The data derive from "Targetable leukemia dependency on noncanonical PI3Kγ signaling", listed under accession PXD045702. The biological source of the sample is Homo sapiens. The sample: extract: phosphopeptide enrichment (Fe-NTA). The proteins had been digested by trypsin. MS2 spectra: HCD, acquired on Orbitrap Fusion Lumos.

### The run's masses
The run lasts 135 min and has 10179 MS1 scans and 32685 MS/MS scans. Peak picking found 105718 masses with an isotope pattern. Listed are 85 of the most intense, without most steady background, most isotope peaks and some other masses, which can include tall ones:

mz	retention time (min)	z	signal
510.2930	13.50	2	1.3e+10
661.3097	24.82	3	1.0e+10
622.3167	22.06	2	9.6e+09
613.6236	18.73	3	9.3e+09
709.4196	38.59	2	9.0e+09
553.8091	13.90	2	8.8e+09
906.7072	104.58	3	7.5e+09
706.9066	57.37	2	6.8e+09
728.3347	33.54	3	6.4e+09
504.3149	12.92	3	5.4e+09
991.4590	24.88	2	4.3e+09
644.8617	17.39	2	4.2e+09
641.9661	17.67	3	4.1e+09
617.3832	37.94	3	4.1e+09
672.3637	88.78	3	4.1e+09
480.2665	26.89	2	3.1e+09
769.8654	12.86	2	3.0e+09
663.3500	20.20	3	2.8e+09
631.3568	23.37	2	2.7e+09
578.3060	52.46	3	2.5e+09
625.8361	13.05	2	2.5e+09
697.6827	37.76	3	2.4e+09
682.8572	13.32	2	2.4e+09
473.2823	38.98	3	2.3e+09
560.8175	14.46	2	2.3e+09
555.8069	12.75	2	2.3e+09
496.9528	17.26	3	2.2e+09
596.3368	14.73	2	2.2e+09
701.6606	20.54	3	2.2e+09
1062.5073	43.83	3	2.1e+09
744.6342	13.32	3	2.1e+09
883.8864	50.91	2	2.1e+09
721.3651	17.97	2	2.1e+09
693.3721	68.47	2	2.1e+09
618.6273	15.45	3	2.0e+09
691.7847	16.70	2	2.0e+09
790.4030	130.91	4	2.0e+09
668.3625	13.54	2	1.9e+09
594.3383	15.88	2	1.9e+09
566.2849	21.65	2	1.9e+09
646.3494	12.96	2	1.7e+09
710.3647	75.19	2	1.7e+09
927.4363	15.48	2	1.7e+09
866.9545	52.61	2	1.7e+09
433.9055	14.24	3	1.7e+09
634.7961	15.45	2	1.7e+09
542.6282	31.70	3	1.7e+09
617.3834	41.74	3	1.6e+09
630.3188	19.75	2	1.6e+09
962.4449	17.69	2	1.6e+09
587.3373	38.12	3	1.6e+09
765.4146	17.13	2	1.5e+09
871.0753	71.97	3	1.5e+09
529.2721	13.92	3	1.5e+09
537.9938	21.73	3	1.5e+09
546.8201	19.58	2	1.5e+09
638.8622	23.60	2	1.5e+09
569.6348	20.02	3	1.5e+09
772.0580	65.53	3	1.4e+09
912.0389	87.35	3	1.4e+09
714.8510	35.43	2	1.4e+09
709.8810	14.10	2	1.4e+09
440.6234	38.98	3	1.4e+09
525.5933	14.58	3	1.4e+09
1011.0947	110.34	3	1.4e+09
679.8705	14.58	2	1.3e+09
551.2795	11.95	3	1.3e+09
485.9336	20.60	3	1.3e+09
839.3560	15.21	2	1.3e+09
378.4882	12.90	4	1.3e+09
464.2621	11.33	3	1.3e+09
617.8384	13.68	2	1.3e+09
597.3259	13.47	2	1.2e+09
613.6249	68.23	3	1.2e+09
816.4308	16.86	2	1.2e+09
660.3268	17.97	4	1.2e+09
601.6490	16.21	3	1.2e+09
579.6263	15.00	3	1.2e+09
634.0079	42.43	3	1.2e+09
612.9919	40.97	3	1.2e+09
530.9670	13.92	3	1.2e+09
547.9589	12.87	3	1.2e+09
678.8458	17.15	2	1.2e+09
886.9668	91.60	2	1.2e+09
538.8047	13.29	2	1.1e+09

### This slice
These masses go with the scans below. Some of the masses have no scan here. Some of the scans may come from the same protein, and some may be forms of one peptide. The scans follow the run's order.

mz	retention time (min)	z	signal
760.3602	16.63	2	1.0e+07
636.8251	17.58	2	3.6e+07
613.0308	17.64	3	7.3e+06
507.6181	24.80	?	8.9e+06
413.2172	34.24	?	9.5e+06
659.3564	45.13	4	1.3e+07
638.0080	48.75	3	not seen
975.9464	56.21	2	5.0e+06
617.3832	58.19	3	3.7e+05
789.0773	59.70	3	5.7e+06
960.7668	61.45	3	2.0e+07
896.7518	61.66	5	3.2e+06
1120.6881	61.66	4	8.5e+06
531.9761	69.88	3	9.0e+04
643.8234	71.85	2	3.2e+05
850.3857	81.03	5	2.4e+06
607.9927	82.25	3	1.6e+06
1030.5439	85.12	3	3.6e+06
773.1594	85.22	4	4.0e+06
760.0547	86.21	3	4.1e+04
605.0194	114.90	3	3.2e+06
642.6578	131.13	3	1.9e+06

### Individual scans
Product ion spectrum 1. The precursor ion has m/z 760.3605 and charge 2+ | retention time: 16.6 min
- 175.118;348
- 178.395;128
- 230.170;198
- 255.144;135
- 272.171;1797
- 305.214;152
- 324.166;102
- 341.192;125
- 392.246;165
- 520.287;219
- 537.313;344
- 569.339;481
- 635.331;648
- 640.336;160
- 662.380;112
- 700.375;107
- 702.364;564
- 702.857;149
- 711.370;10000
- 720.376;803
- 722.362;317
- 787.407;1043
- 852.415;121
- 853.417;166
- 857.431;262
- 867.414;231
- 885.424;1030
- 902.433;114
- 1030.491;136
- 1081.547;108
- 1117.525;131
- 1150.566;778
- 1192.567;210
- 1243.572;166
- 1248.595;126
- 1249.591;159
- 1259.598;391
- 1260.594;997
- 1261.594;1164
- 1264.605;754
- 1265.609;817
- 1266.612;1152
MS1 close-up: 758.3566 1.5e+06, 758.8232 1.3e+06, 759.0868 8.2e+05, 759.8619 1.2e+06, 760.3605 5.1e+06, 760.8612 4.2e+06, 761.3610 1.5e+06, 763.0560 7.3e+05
Hits:
  [TMTpro]-SQDSYPVS[Phospho]PR | 0.99
Source protein: Ran-binding protein 9 (RANBP9, Q96S59)
Marked peaks:
175.118 y1
272.171 y2
392.246 b1
635.331 b3
722.362 b4
885.424 b5
1081.547 b7
255.144 y2-NH3
341.192 y3-H3PO4
537.313 y5-H3PO4
700.375 y6-H3PO4
787.407 y7-H3PO4
902.433 y8-H3PO4
1030.491 y9-H3PO4
867.414 b5-H2O
1150.566 b8-H3PO4
857.431 a5
711.370 precursor-H3PO4^2+
305.214 whole tag

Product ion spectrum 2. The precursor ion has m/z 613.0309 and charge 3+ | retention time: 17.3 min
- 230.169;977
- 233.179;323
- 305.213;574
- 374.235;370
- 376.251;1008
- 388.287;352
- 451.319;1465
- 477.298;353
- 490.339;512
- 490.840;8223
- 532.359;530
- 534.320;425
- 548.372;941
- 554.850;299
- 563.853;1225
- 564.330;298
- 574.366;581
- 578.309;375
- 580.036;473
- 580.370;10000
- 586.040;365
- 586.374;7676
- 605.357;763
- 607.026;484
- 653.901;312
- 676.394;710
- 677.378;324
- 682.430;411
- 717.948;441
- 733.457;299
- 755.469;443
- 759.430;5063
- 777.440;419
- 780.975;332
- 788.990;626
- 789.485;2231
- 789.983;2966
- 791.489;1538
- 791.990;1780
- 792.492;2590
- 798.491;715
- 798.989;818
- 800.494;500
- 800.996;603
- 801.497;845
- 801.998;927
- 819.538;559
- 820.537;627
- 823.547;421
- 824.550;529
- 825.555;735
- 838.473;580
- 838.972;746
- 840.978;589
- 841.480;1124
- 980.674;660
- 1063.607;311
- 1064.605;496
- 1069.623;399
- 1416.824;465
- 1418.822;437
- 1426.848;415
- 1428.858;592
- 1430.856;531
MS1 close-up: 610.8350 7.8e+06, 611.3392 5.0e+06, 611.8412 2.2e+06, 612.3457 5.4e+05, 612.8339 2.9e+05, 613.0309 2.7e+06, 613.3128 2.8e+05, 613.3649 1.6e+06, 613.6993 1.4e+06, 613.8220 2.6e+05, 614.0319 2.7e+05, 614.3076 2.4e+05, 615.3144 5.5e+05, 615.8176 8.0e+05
Hits:
  [TMTpro]-ATGAAT[Phospho]PK[TMTpro]K[TMTpro] | 0.99
Source protein: Histone H1.4 (H1-4, P10412)
Marked peaks:
451.319 y1
980.674 y3
490.840 y3^2+
376.251 b1
477.298 b2
534.320 b3
605.357 b4
676.394 b5
532.359 y4-H3PO4^2+
682.430 y8-H3PO4^2+
759.430 b6-H3PO4
580.370 precursor-H3PO4^3+
607.026 precursor-H2O^3+
305.213 whole tag

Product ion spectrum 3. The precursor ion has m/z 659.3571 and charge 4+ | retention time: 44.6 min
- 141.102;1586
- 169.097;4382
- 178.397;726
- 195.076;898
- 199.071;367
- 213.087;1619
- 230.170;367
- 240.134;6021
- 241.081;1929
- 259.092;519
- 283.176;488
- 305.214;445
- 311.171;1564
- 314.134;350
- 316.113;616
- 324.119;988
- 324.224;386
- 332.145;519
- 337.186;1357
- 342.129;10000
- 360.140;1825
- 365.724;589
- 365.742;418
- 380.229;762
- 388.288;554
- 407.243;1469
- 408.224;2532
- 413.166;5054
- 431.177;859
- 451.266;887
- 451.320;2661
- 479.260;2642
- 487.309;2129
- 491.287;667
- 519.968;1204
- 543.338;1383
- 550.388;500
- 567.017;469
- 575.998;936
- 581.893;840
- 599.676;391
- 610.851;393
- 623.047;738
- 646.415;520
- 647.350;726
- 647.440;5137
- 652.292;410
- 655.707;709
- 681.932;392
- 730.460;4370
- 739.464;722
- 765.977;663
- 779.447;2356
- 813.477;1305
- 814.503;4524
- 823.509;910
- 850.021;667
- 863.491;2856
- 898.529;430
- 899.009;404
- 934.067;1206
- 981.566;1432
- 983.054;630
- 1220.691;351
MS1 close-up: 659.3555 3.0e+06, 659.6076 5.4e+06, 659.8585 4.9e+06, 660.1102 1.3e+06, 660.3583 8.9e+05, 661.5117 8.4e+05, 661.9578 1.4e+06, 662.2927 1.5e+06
Hits:
  [Acetyl]-SETAPAAPAAPAPAEK[TMTpro]T[Phospho]PVK[TMTpro] | 0.99
Source protein: Histone H1.4 (H1-4, P10412)
Marked peaks:
451.320 y1
550.388 y2
647.440 y3
324.224 y3^2+
779.447 y8^2+
519.968 y8^3+
863.491 y10^2+
575.998 y10^3+
899.009 y11^2+
599.676 y11^3+
983.054 y13^2+
655.707 y13^3+
259.092 b2
360.140 b3
431.177 b4
365.742 y4-H3PO4^2+
581.893 y5-H3PO4^2+
646.415 y6-H3PO4^2+
681.932 y7-H3PO4^2+
730.460 y8-H3PO4^2+
765.977 y9-H3PO4^2+
814.503 y10-H3PO4^2+
850.021 y11-H3PO4^2+
934.067 y13-H3PO4^2+
241.081 b2-H2O
342.129 b3-H2O
413.166 b4-H2O
652.292 b7-H2O
332.145 a3
141.102 internal AP-CO
169.097 internal AP
240.134 internal APA
311.171 internal APAA
337.186 internal PAAP
408.224 internal PAAPA
479.260 internal PAAPAA
898.529 internal PAPAEK[TMTpro]
305.214 whole tag

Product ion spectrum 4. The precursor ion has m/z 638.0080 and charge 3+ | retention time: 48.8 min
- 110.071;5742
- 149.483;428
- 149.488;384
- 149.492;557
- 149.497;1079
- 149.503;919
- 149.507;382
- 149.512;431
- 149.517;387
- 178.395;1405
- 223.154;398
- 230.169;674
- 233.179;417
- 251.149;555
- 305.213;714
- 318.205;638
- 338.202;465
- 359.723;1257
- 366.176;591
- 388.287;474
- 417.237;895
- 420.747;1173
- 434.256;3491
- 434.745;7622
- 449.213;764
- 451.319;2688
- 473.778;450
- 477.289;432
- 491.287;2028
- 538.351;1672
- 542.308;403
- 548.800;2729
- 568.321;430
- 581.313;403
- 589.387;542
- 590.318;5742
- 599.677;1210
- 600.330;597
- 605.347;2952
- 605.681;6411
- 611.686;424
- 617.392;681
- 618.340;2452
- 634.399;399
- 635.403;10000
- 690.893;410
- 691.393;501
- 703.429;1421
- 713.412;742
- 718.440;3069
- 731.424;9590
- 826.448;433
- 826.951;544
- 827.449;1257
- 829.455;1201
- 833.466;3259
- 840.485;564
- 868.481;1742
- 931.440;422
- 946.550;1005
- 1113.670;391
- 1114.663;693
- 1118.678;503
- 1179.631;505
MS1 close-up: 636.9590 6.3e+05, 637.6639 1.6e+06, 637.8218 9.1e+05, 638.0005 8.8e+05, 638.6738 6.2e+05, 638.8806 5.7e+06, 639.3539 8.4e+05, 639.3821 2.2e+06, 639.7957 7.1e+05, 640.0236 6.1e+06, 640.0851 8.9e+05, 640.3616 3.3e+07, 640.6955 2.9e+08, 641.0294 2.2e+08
Hits:
  [TMTpro]-EPSLHLDT[Phospho]PSK[TMTpro] | 0.99
Source protein: DNA topoisomerase 2-binding protein 1 (TOPBP1, Q92547)
Marked peaks:
451.319 y1
538.351 y2
635.403 y3
318.205 y3^2+
931.440 y5
434.256 b1
618.340 b3
731.424 b4
868.481 b5
434.745 b5^2+
491.287 b6^2+
548.800 b7^2+
617.392 y3-H2O
718.440 y4-H3PO4
359.723 y4-H3PO4^2+
833.466 y5-H3PO4
417.237 y5-H3PO4^2+
946.550 y6-H3PO4
473.778 y6-H3PO4^2+
542.308 y7-H3PO4^2+
690.893 y10-H3PO4^2+
600.330 b3-H2O
713.412 b4-H2O
1179.631 b8-H3PO4
590.318 b8-H3PO4^2+
703.429 a4
840.485 a5
605.347 precursor-H3PO4^3+
223.154 internal LH-CO
251.149 internal LH
366.176 internal HLD
110.071 Imm-H
305.213 whole tag
691.393 y10-H3PO4^2+ isotope

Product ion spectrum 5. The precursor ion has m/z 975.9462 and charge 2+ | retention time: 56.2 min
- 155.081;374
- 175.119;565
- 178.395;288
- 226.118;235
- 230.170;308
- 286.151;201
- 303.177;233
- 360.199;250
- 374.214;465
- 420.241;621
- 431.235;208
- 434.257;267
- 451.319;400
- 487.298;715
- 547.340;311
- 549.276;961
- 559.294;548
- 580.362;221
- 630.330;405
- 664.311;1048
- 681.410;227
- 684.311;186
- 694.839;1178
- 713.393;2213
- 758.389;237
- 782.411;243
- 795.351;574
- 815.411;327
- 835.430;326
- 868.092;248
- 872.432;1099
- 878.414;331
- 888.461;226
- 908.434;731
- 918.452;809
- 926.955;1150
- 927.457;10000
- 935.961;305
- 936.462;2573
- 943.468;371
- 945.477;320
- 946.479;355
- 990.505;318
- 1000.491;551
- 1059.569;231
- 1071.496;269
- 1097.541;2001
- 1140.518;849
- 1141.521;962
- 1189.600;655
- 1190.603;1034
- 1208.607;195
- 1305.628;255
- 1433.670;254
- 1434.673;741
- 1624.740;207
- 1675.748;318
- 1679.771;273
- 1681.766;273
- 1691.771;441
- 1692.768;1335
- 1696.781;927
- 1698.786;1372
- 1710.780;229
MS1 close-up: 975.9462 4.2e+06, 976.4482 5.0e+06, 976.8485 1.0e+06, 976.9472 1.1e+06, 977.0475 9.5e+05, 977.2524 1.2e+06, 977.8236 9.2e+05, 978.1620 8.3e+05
Hits:
  [TMTpro]-DEDMLYS[Phospho]PELAQR | 0.99
Source protein: WW domain-binding protein 11 (WBP11, Q9Y2W2)
Marked peaks:
175.119 y1
303.177 y2
374.214 y3
487.298 y4
713.393 y6
420.241 b1
664.311 b3
795.351 b4
908.434 b5
1071.496 b6
286.151 y2-NH3
782.411 y7-H3PO4
945.477 y8-H3PO4
1189.600 y10-H3PO4
1433.670 y12-H3PO4
1140.518 b7-H3PO4
926.955 precursor-H3PO4^2+
946.479 y8-H3PO4 isotope
1141.521 b7-H3PO4 isotope

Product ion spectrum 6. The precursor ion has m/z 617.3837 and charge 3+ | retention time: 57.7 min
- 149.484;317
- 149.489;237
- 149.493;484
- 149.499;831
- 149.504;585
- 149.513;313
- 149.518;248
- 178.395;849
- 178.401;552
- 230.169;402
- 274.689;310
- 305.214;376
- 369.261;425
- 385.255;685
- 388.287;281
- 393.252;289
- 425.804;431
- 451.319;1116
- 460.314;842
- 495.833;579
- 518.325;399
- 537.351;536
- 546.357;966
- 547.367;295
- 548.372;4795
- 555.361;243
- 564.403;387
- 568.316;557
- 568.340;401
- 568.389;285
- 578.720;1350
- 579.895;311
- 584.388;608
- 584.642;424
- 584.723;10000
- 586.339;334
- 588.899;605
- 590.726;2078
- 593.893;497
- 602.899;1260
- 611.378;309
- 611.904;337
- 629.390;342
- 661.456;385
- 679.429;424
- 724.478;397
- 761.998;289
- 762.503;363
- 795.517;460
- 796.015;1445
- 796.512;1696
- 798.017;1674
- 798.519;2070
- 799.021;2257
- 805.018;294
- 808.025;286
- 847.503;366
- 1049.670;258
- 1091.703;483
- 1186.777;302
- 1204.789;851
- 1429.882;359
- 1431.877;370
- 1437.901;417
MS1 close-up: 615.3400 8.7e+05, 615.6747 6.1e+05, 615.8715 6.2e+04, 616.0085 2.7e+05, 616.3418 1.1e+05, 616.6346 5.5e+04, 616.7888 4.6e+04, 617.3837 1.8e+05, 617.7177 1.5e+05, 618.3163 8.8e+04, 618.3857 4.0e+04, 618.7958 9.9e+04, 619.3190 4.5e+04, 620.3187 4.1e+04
Hits:
  [TMTpro]-K[TMTpro]LS[Phospho]ATIPK[TMTpro] | 0.99
Source protein: Cytoskeleton-associated protein 2 (CKAP2, Q8WWK9)
Marked peaks:
451.319 y1
548.372 y2
274.689 y2^2+
661.456 y3
762.503 y4
369.261 b1^2+
425.804 b2^2+
460.314 b3-H3PO4^2+
495.833 b4-H3PO4^2+
1091.703 b5-H3PO4
546.357 b5-H3PO4^2+
586.339 b5-H2O^2+
1204.789 b6-H3PO4
602.899 b6-H3PO4^2+
584.723 precursor-H3PO4^3+
611.378 precursor-H2O^3+
305.214 whole tag

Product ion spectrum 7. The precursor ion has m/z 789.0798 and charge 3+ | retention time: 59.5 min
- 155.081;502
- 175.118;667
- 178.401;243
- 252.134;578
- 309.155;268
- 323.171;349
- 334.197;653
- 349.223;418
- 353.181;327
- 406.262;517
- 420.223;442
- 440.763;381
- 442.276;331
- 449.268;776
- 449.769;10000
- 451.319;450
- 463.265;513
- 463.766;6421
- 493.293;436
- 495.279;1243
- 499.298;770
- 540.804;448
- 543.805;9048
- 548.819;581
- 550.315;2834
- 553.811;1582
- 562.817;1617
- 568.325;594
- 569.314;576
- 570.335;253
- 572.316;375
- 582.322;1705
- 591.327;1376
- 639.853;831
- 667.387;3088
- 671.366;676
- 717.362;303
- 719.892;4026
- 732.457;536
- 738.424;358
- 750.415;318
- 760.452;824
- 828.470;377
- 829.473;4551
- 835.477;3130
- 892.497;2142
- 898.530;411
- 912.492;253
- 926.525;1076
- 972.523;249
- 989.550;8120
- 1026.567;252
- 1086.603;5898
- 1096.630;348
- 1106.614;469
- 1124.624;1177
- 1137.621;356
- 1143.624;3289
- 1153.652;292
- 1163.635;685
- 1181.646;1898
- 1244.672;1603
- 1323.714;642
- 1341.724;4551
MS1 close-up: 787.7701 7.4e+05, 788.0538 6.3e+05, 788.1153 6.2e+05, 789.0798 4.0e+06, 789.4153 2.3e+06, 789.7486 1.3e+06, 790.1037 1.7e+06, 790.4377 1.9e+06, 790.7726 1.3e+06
Hits:
  [TMTpro]-TSGPLS[Phospho]PPTGPPGPAPAGPAVR | 0.99
Source protein: Tuberin (TSC2, P49815)
Marked peaks:
175.118 y1
442.276 y4
499.298 y5
570.335 y6
667.387 y7
334.197 y7^2+
738.424 y8
835.477 y9
892.497 y10
989.550 y11
495.279 y11^2+
1086.603 y12
543.805 y12^2+
1143.624 y13
572.316 y13^2+
1244.672 y14
1341.724 y15
671.366 y15^2+
719.892 y16^2+
406.262 b1
493.293 b2
550.315 b3
760.452 b5
972.523 y11-NH3
1323.714 y15-H2O
829.473 b6-H3PO4
926.525 b7-H3PO4
1124.624 b9-H3PO4
1181.646 b10-H3PO4
732.457 a5
155.081 internal GP
252.134 internal GPP
309.155 internal GPPG
323.171 internal PGPA
353.181 internal PPTG
420.223 internal PPGPA

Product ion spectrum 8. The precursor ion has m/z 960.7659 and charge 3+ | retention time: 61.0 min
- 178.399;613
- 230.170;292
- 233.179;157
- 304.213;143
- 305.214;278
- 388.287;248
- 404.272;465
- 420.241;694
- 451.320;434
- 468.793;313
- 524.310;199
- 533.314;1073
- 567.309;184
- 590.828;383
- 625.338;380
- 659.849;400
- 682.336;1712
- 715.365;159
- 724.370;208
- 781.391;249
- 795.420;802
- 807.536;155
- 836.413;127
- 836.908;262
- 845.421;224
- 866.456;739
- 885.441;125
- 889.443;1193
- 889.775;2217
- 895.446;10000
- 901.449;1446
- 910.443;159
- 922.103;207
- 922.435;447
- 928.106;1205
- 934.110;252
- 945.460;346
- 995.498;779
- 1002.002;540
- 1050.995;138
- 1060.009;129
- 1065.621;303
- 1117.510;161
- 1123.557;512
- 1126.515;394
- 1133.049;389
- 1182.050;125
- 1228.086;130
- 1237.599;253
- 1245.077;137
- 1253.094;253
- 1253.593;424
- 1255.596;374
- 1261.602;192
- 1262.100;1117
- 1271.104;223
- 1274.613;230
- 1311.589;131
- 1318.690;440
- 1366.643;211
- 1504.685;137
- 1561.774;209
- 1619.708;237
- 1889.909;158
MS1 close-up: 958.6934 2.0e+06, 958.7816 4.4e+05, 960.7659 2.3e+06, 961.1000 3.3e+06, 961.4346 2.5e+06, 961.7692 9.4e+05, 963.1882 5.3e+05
Hits:
  [TMTpro]-DFDIAEQNES[Phospho]S[Phospho]DEESLRK[TMTpro] | 0.99
Source protein: DnaJ homolog subfamily C member 1 (DNAJC1, Q96KC8)
Marked peaks:
451.320 y1
304.213 y2^2+
807.536 y4
404.272 y4^2+
468.793 y5^2+
1065.621 y6
533.314 y6^2+
590.828 y7^2+
420.241 b1
567.309 b2
682.336 b3
795.420 b4
866.456 b5
995.498 b6
1123.557 b7
1237.599 b8
1366.643 b9
524.310 y6-H2O^2+
625.338 y8-H3PO4^2+
1050.995 y15-H3PO4^2+
928.106 precursor-H3PO4^3+
305.214 whole tag

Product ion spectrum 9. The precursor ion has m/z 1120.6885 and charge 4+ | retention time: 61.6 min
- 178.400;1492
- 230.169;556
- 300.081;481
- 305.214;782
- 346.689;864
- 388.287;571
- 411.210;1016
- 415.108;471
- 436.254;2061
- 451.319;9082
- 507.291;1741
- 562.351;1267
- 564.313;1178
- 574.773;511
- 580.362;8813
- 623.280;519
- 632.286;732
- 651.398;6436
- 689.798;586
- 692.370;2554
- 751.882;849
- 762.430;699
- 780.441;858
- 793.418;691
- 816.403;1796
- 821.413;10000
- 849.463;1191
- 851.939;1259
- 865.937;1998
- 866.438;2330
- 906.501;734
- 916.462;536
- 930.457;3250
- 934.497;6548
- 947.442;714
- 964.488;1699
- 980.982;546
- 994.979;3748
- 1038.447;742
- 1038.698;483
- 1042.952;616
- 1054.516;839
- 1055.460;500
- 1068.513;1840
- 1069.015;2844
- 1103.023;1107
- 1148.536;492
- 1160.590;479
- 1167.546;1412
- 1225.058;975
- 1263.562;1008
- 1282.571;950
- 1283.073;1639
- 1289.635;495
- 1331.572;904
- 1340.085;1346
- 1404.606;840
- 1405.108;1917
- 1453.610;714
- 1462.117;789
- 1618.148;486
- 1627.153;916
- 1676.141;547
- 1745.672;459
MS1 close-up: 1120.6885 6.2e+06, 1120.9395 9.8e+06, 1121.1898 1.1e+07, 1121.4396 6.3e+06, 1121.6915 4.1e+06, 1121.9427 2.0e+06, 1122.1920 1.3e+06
Hits:
  [TMTpro]-MAGQEIPEEGREVEEFS[Phospho]EDDDEDDS[Phospho]DDS[Phospho]EAEK[TMTpro] | 0.98
Source protein: WW domain-binding protein 11 (WBP11, Q9Y2W2)
Marked peaks:
451.319 y1
580.362 y2
651.398 y3
780.441 y4
947.442 y5
436.254 b1
507.291 b2
564.313 b3
692.370 b4
821.413 b5
934.497 b6
1160.590 b8
1289.635 b9
751.882 b11^2+
816.403 b12^2+
865.937 b13^2+
930.457 b14^2+
994.979 b15^2+
1068.513 b16^2+
1331.572 b20^2+
562.351 y2-H2O
762.430 y4-H2O
849.463 y5-H3PO4
964.488 y6-H3PO4
1103.023 b17-H3PO4^2+
1167.546 b18-H3PO4^2+
1225.058 b19-H3PO4^2+
1282.571 b20-H3PO4^2+
1340.085 b21-H3PO4^2+
1404.606 b22-H3PO4^2+
1462.117 b23-H3PO4^2+
793.418 a5
906.501 a6
305.214 whole tag
866.438 b13^2+ isotope
1069.015 b16^2+ isotope
1283.073 b20-H3PO4^2+ isotope
1405.108 b22-H3PO4^2+ isotope

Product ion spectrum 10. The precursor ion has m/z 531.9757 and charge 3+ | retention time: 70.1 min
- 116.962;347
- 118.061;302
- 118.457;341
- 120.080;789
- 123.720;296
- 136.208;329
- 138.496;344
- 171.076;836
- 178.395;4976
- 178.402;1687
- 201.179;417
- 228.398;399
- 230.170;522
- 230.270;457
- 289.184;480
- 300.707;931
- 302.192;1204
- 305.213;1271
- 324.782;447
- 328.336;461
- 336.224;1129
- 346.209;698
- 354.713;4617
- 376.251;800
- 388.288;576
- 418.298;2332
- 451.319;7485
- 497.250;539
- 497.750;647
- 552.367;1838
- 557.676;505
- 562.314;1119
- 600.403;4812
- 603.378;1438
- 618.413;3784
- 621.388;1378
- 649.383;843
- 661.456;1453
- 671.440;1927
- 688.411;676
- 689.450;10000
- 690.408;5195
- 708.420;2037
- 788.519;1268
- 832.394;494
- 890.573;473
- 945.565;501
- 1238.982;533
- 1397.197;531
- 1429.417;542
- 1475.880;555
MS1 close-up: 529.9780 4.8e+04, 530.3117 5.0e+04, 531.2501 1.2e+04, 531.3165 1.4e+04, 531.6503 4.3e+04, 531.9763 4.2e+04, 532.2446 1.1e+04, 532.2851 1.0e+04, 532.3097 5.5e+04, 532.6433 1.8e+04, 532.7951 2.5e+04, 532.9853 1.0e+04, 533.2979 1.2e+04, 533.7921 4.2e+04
Hits:
  [TMTpro]-LLSAVSS[Phospho]TK[TMTpro] | 0.80
  [TMTpro]-LLSAVS[Phospho]STK[TMTpro] | 0.10
Source protein: DNA topoisomerase 2-binding protein 1 (TOPBP1, Q92547)
Marked peaks (top candidate):
451.319 y1
552.367 y2
418.298 b1
618.413 b3
689.450 b4
788.519 b5
621.388 y3-H3PO4
708.420 y4-H3PO4
354.713 y4-H3PO4^2+
600.403 b3-H2O
671.440 b4-H2O
661.456 a4
305.213 whole tag

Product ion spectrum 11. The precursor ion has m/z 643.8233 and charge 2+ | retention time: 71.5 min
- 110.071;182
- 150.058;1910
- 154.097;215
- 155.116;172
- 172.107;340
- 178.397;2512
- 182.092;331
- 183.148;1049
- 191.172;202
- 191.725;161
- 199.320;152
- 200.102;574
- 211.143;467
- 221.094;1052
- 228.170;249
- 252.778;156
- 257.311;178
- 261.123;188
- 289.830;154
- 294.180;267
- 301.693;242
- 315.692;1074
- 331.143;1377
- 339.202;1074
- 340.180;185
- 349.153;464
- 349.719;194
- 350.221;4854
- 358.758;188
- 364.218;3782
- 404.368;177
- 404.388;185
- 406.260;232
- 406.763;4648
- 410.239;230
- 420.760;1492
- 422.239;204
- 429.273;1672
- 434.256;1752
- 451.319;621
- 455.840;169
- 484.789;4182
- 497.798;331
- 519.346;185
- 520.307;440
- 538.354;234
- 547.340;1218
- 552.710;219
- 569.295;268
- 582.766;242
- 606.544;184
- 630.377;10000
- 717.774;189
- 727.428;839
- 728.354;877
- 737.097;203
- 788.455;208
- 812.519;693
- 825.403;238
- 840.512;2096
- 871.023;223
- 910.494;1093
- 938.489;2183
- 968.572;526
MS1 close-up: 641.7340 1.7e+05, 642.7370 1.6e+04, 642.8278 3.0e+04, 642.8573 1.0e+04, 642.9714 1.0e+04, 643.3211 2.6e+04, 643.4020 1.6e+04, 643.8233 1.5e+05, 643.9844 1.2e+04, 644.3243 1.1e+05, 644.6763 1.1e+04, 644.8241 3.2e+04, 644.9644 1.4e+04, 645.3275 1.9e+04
Hits:
  [TMTpro]-ELT[Phospho]PLQAM | 0.99
Source protein: WW domain-binding protein 11 (WBP11, Q9Y2W2)
Marked peaks:
150.058 y1
221.094 y2
349.153 y3
434.256 b1
547.340 b2
728.354 b3
825.403 b4
938.489 b5
331.143 y3-H2O
630.377 b3-H3PO4
727.428 b4-H3PO4
840.512 b5-H3PO4
968.572 b6-H3PO4
406.260 a1
519.346 a2
910.494 a5
339.202 internal PLQ
410.239 internal PLQA

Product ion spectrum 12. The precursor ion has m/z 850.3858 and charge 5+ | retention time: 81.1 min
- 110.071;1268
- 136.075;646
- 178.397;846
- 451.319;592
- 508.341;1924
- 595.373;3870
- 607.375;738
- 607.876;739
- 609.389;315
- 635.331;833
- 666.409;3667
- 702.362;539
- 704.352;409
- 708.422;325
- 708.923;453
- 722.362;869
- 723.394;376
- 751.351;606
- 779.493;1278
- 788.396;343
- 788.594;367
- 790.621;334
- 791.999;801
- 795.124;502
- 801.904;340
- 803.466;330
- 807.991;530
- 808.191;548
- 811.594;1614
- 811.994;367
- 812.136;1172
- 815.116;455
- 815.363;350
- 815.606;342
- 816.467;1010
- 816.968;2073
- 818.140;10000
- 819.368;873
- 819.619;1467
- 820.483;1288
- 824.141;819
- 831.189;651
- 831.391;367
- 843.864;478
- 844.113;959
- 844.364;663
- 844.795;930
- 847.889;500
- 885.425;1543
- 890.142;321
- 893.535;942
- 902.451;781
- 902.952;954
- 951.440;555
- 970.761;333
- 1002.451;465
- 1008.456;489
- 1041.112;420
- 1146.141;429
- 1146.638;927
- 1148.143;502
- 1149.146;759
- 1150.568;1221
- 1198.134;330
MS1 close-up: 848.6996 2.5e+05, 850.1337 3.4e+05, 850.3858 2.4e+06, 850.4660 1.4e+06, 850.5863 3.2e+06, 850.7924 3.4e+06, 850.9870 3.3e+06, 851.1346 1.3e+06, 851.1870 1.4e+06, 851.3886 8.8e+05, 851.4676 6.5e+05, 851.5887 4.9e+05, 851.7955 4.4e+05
Hits:
  [TMTpro]-SQDSYPVS[Phospho]PRPFSS[Phospho]PSMS[Phospho]PSHGMNIHNLASGK[TMTpro] | 0.45
  [TMTpro]-SQDSYPVS[Phospho]PRPFSS[Phospho]PSMSPS[Phospho]HGMNIHNLASGK[TMTpro] | 0.15
  [TMTpro]-SQDSYPVS[Phospho]PRPFSS[Phospho]PS[Phospho]MSPSHGMNIHNLASGK[TMTpro] | 0.10
  [TMTpro]-SQDSYPVS[Phospho]PRPFS[Phospho]SPSMS[Phospho]PSHGMNIHNLASGK[TMTpro] | 0.10
Source protein: Ran-binding protein 9 (RANBP9, Q96S59), if the peptide is right
Marked peaks (top candidate):
451.319 y1
508.341 y2
595.373 y3
666.409 y4
779.493 y5
893.535 y6
723.394 y11^2+
635.331 b3
722.362 b4
885.425 b5
751.351 b10^2+
704.352 b4-H2O
1150.568 b8-H3PO4
702.362 b10-H3PO4^2+
951.440 b14-H3PO4^2+
110.071 Imm-H
136.075 Imm-Y

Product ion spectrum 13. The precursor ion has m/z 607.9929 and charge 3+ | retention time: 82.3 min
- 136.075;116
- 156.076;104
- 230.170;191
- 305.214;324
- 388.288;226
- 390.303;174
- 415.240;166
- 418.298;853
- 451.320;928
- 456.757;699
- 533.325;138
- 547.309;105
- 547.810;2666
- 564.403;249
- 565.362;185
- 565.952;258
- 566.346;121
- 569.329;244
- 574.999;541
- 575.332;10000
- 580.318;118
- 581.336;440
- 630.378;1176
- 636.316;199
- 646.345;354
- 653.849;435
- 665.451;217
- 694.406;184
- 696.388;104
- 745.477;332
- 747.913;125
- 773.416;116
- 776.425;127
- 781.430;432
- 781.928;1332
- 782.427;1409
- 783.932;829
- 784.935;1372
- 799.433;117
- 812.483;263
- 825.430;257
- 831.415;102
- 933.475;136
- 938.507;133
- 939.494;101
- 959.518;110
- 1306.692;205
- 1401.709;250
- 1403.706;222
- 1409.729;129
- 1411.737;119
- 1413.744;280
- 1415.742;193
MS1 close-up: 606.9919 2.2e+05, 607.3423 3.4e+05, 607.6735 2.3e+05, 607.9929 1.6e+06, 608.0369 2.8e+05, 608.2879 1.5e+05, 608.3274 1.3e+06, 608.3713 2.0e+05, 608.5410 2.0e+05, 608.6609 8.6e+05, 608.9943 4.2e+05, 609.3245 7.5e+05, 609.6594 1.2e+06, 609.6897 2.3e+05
Hits: unidentified

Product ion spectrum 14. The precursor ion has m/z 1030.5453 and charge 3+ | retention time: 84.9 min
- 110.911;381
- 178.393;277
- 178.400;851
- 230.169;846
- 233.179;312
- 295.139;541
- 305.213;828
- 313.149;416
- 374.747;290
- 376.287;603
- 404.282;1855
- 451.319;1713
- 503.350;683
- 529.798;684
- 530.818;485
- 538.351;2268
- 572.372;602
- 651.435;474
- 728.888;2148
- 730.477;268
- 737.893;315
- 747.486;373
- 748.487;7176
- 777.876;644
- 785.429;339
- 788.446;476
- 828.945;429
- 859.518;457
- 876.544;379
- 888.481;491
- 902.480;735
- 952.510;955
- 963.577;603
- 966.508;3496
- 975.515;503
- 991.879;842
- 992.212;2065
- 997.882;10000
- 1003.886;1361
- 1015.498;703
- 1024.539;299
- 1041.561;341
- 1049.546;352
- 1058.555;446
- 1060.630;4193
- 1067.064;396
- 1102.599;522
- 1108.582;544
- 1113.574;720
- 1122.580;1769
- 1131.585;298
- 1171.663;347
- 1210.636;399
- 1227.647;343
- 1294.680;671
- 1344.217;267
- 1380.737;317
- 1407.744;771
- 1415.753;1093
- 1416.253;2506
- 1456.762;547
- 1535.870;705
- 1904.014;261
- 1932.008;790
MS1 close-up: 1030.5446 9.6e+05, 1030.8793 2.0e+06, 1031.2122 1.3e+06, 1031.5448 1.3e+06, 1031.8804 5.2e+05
Hits:
  [TMTpro]-VVS[Phospho]SEGGRPSVDLSFQPSQPLSK[TMTpro] | 0.95
Source protein: Tuberin (TSC2, P49815)
Marked peaks:
451.319 y1
538.351 y2
651.435 y3
748.487 y4
374.747 y4^2+
876.544 y5
963.577 y6
1060.630 y7
530.818 y7^2+
1535.870 y11
1102.599 y18^2+
1210.636 y20^2+
404.282 b1
503.350 b2
777.876 b12^2+
1015.498 b16^2+
730.477 y4-H2O
859.518 y5-NH3
1171.663 y8-NH3
1294.680 y22-H3PO4^2+
572.372 b3-H3PO4
788.446 b5-H3PO4
902.480 b7-H3PO4
529.798 b8-H3PO4^2+
1456.762 b12-H3PO4
728.888 b12-H3PO4^2+
785.429 b13-H3PO4^2+
828.945 b14-H3PO4^2+
1932.008 b16-H3PO4
966.508 b16-H3PO4^2+
1058.555 b18-H3PO4^2+
1122.580 b19-H3PO4^2+
1227.647 b21-H3PO4^2+
376.287 a1
997.882 precursor-H3PO4^3+
1024.539 precursor-H2O^3+
295.139 internal QPS-H2O
313.149 internal QPS
305.213 whole tag

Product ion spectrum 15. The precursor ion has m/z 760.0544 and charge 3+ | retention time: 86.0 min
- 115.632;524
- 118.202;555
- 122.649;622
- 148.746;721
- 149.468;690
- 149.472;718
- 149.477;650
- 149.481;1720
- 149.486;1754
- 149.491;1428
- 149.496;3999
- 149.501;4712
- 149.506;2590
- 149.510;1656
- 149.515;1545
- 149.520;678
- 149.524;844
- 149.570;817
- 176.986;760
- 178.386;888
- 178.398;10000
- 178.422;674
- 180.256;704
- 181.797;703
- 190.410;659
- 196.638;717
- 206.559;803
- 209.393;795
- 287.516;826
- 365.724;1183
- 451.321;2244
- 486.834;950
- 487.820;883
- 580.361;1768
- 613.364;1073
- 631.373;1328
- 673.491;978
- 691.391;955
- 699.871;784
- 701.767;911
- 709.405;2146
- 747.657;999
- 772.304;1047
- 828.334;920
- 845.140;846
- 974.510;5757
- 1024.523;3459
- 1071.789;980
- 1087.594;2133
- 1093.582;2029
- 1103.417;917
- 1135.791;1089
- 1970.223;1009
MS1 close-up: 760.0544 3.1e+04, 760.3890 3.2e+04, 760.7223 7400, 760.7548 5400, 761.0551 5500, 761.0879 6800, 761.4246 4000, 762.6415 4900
Hits:
  [TMTpro]-GPATVEDLPS[Phospho]AFEEK[TMTpro] | 0.90
Source protein: PDZ domain-containing protein GIPC1 (GIPC1, O14908)
Marked peaks:
451.321 y1
580.361 y2
709.405 y3
631.373 b4
974.510 b7
1087.594 b8
691.391 y3-H2O
1093.582 y7-H3PO4
613.364 b4-H2O

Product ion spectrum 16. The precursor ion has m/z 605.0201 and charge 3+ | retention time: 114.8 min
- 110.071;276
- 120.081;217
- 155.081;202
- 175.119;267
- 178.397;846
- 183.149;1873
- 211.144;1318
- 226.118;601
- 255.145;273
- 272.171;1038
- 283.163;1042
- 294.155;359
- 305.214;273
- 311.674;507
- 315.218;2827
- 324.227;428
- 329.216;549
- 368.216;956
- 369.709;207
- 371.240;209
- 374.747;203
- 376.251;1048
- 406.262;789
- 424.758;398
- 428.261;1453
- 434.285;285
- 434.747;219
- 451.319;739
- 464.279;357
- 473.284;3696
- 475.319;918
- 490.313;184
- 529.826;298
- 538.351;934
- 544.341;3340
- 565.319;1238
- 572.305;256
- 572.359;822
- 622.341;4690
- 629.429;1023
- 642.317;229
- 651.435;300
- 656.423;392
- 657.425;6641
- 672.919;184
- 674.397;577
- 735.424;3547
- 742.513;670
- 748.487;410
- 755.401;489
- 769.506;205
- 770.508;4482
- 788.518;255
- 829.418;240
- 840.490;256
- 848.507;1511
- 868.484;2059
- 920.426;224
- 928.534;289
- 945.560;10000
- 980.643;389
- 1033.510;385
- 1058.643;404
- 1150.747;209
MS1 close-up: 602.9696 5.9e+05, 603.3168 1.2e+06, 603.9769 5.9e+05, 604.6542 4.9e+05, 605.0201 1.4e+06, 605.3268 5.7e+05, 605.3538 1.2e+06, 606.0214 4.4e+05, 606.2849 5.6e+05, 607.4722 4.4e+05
Hits:
  [TMTpro]-AVS[Phospho]ILPLLGHGVPR | 0.99
Source protein: WW domain-binding protein 11 (WBP11, Q9Y2W2)
Marked peaks:
175.119 y1
272.171 y2
371.240 y3
428.261 y4
565.319 y5
283.163 y5^2+
622.341 y6
311.674 y6^2+
735.424 y7
368.216 y7^2+
848.507 y8
424.758 y8^2+
945.560 y9
473.284 y9^2+
1058.643 y10
529.826 y10^2+
376.251 b1
475.319 b2
642.317 b3
755.401 b4
868.484 b5
255.145 y2-NH3
928.534 y9-NH3
544.341 b3-H3PO4
657.425 b4-H3PO4
770.508 b5-H3PO4
980.643 b7-H3PO4
1150.747 b9-H3PO4
672.919 b11-H3PO4^2+
840.490 a5
572.359 precursor-H3PO4^3+
183.149 internal LP-CO
211.144 internal LP
294.155 internal HGV
324.227 internal ILP
110.071 Imm-H
305.214 whole tag

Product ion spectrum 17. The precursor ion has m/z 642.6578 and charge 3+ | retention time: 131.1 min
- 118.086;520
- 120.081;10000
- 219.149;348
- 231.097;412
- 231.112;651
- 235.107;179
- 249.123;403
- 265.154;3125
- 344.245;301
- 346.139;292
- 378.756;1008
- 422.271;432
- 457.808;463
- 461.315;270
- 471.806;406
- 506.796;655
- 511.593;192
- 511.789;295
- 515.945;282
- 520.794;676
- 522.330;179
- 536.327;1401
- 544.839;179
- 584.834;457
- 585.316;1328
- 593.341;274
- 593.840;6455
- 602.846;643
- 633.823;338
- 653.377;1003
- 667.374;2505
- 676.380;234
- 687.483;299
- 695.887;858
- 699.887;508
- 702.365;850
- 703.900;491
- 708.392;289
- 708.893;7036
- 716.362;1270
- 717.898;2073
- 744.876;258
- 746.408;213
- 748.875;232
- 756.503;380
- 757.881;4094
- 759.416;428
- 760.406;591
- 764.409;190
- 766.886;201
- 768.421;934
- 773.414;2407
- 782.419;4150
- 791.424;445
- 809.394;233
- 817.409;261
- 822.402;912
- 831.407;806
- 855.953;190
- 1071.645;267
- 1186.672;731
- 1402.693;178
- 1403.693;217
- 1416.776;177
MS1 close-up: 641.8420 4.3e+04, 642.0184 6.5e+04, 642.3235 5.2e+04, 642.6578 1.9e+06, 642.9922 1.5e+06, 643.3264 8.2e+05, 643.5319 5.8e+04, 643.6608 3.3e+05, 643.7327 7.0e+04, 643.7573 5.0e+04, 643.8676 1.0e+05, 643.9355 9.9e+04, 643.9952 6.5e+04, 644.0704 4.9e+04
Hits:
  [TMTpro]-RLIS[Phospho]SVEDFTEFV | 0.90
  [TMTpro]-RLISS[Phospho]VEDFTEFV | 0.05
Source protein: Tuberin (TSC2, P49815)
Marked peaks (top candidate):
118.086 y1
265.154 y2
461.315 b1
687.483 b3
344.245 b3^2+
520.794 b6^2+
585.316 b7^2+
716.362 b9^2+
766.886 b10^2+
831.407 b11^2+
756.503 b4-H3PO4
378.756 b4-H3PO4^2+
422.271 b5-H3PO4^2+
471.806 b6-H3PO4^2+
511.789 b6-H2O^2+
1071.645 b7-H3PO4
536.327 b7-H3PO4^2+
1186.672 b8-H3PO4
593.840 b8-H3PO4^2+
633.823 b8-H2O^2+
667.374 b9-H3PO4^2+
717.898 b10-H3PO4^2+
757.881 b10-H2O^2+
782.419 b11-H3PO4^2+
822.402 b11-H2O^2+
855.953 b12-H3PO4^2+
231.097 internal TE
231.112 internal FT-H2O
249.123 internal FT
120.081 Imm-F

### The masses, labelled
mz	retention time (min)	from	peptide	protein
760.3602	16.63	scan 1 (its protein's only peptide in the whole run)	[TMTpro]-SQDSYPVS[Phospho]PR	RANBP9 (rests on one peptide)
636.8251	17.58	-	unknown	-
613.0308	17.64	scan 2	[TMTpro]-ATGAAT[Phospho]PK[TMTpro]K[TMTpro]	H1-4
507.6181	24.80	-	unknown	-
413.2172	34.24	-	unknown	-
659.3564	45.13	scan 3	[Acetyl]-SETAPAAPAAPAPAEK[TMTpro]T[Phospho]PVK[TMTpro]	H1-4
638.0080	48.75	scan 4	[TMTpro]-EPSLHLDT[Phospho]PSK[TMTpro]	TOPBP1
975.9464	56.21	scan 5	[TMTpro]-DEDMLYS[Phospho]PELAQR	WBP11
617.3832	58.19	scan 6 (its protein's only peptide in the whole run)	[TMTpro]-K[TMTpro]LS[Phospho]ATIPK[TMTpro]	CKAP2 (rests on one peptide)
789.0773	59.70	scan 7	[TMTpro]-TSGPLS[Phospho]PPTGPPGPAPAGPAVR	TSC2
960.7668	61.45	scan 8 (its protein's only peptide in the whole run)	[TMTpro]-DFDIAEQNES[Phospho]S[Phospho]DEESLRK[TMTpro]	DNAJC1 (rests on one peptide)
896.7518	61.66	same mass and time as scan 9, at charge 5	[TMTpro]-MAGQEIPEEGREVEEFS[Phospho]EDDDEDDS[Phospho]DDS[Phospho]EAEK[TMTpro]	WBP11
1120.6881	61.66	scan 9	[TMTpro]-MAGQEIPEEGREVEEFS[Phospho]EDDDEDDS[Phospho]DDS[Phospho]EAEK[TMTpro]	WBP11
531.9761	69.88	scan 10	[TMTpro]-LLSAVSS[Phospho]TK[TMTpro] (site uncertain)	TOPBP1
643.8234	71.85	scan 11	[TMTpro]-ELT[Phospho]PLQAM	WBP11
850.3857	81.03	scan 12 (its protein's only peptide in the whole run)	[TMTpro]-SQDSYPVS[Phospho]PRPFSS[Phospho]PSMS[Phospho]PSHGMNIHNLASGK[TMTpro] (only a guess)	RANBP9, if the peptide is right (rests on one peptide)
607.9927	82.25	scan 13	unknown	-
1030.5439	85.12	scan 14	[TMTpro]-VVS[Phospho]SEGGRPSVDLSFQPSQPLSK[TMTpro]	TSC2
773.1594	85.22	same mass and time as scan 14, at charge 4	[TMTpro]-VVS[Phospho]SEGGRPSVDLSFQPSQPLSK[TMTpro]	TSC2
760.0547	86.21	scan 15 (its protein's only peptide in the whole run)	[TMTpro]-GPATVEDLPS[Phospho]AFEEK[TMTpro]	GIPC1 (rests on one peptide)
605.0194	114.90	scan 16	[TMTpro]-AVS[Phospho]ILPLLGHGVPR	WBP11
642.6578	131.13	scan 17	[TMTpro]-RLIS[Phospho]SVEDFTEFV (site uncertain)	TSC2

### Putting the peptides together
- Scans 2 and 3: 2 peptides of Histone H1.4 (H1-4, P10412). These scans cover residues 2-21 and 141-149 of its 219 residues.
- Scans 4 and 10: 2 peptides of DNA topoisomerase 2-binding protein 1 (TOPBP1, Q92547). These scans cover residues 815-825 and 1014-1022 of its 1522 residues.
- Scans 5, 9, 11 and 16: 4 peptides of WW domain-binding protein 11 (WBP11, Q9Y2W2). These scans cover residues 179-192, 231-243, 326-333 and 337-368 of its 641 residues.
- Scans 7, 14 and 17: 3 peptides of Tuberin (TSC2, P49815). These scans cover residues 659-680, 1362-1384 and 1795-1807 of its 1807 residues.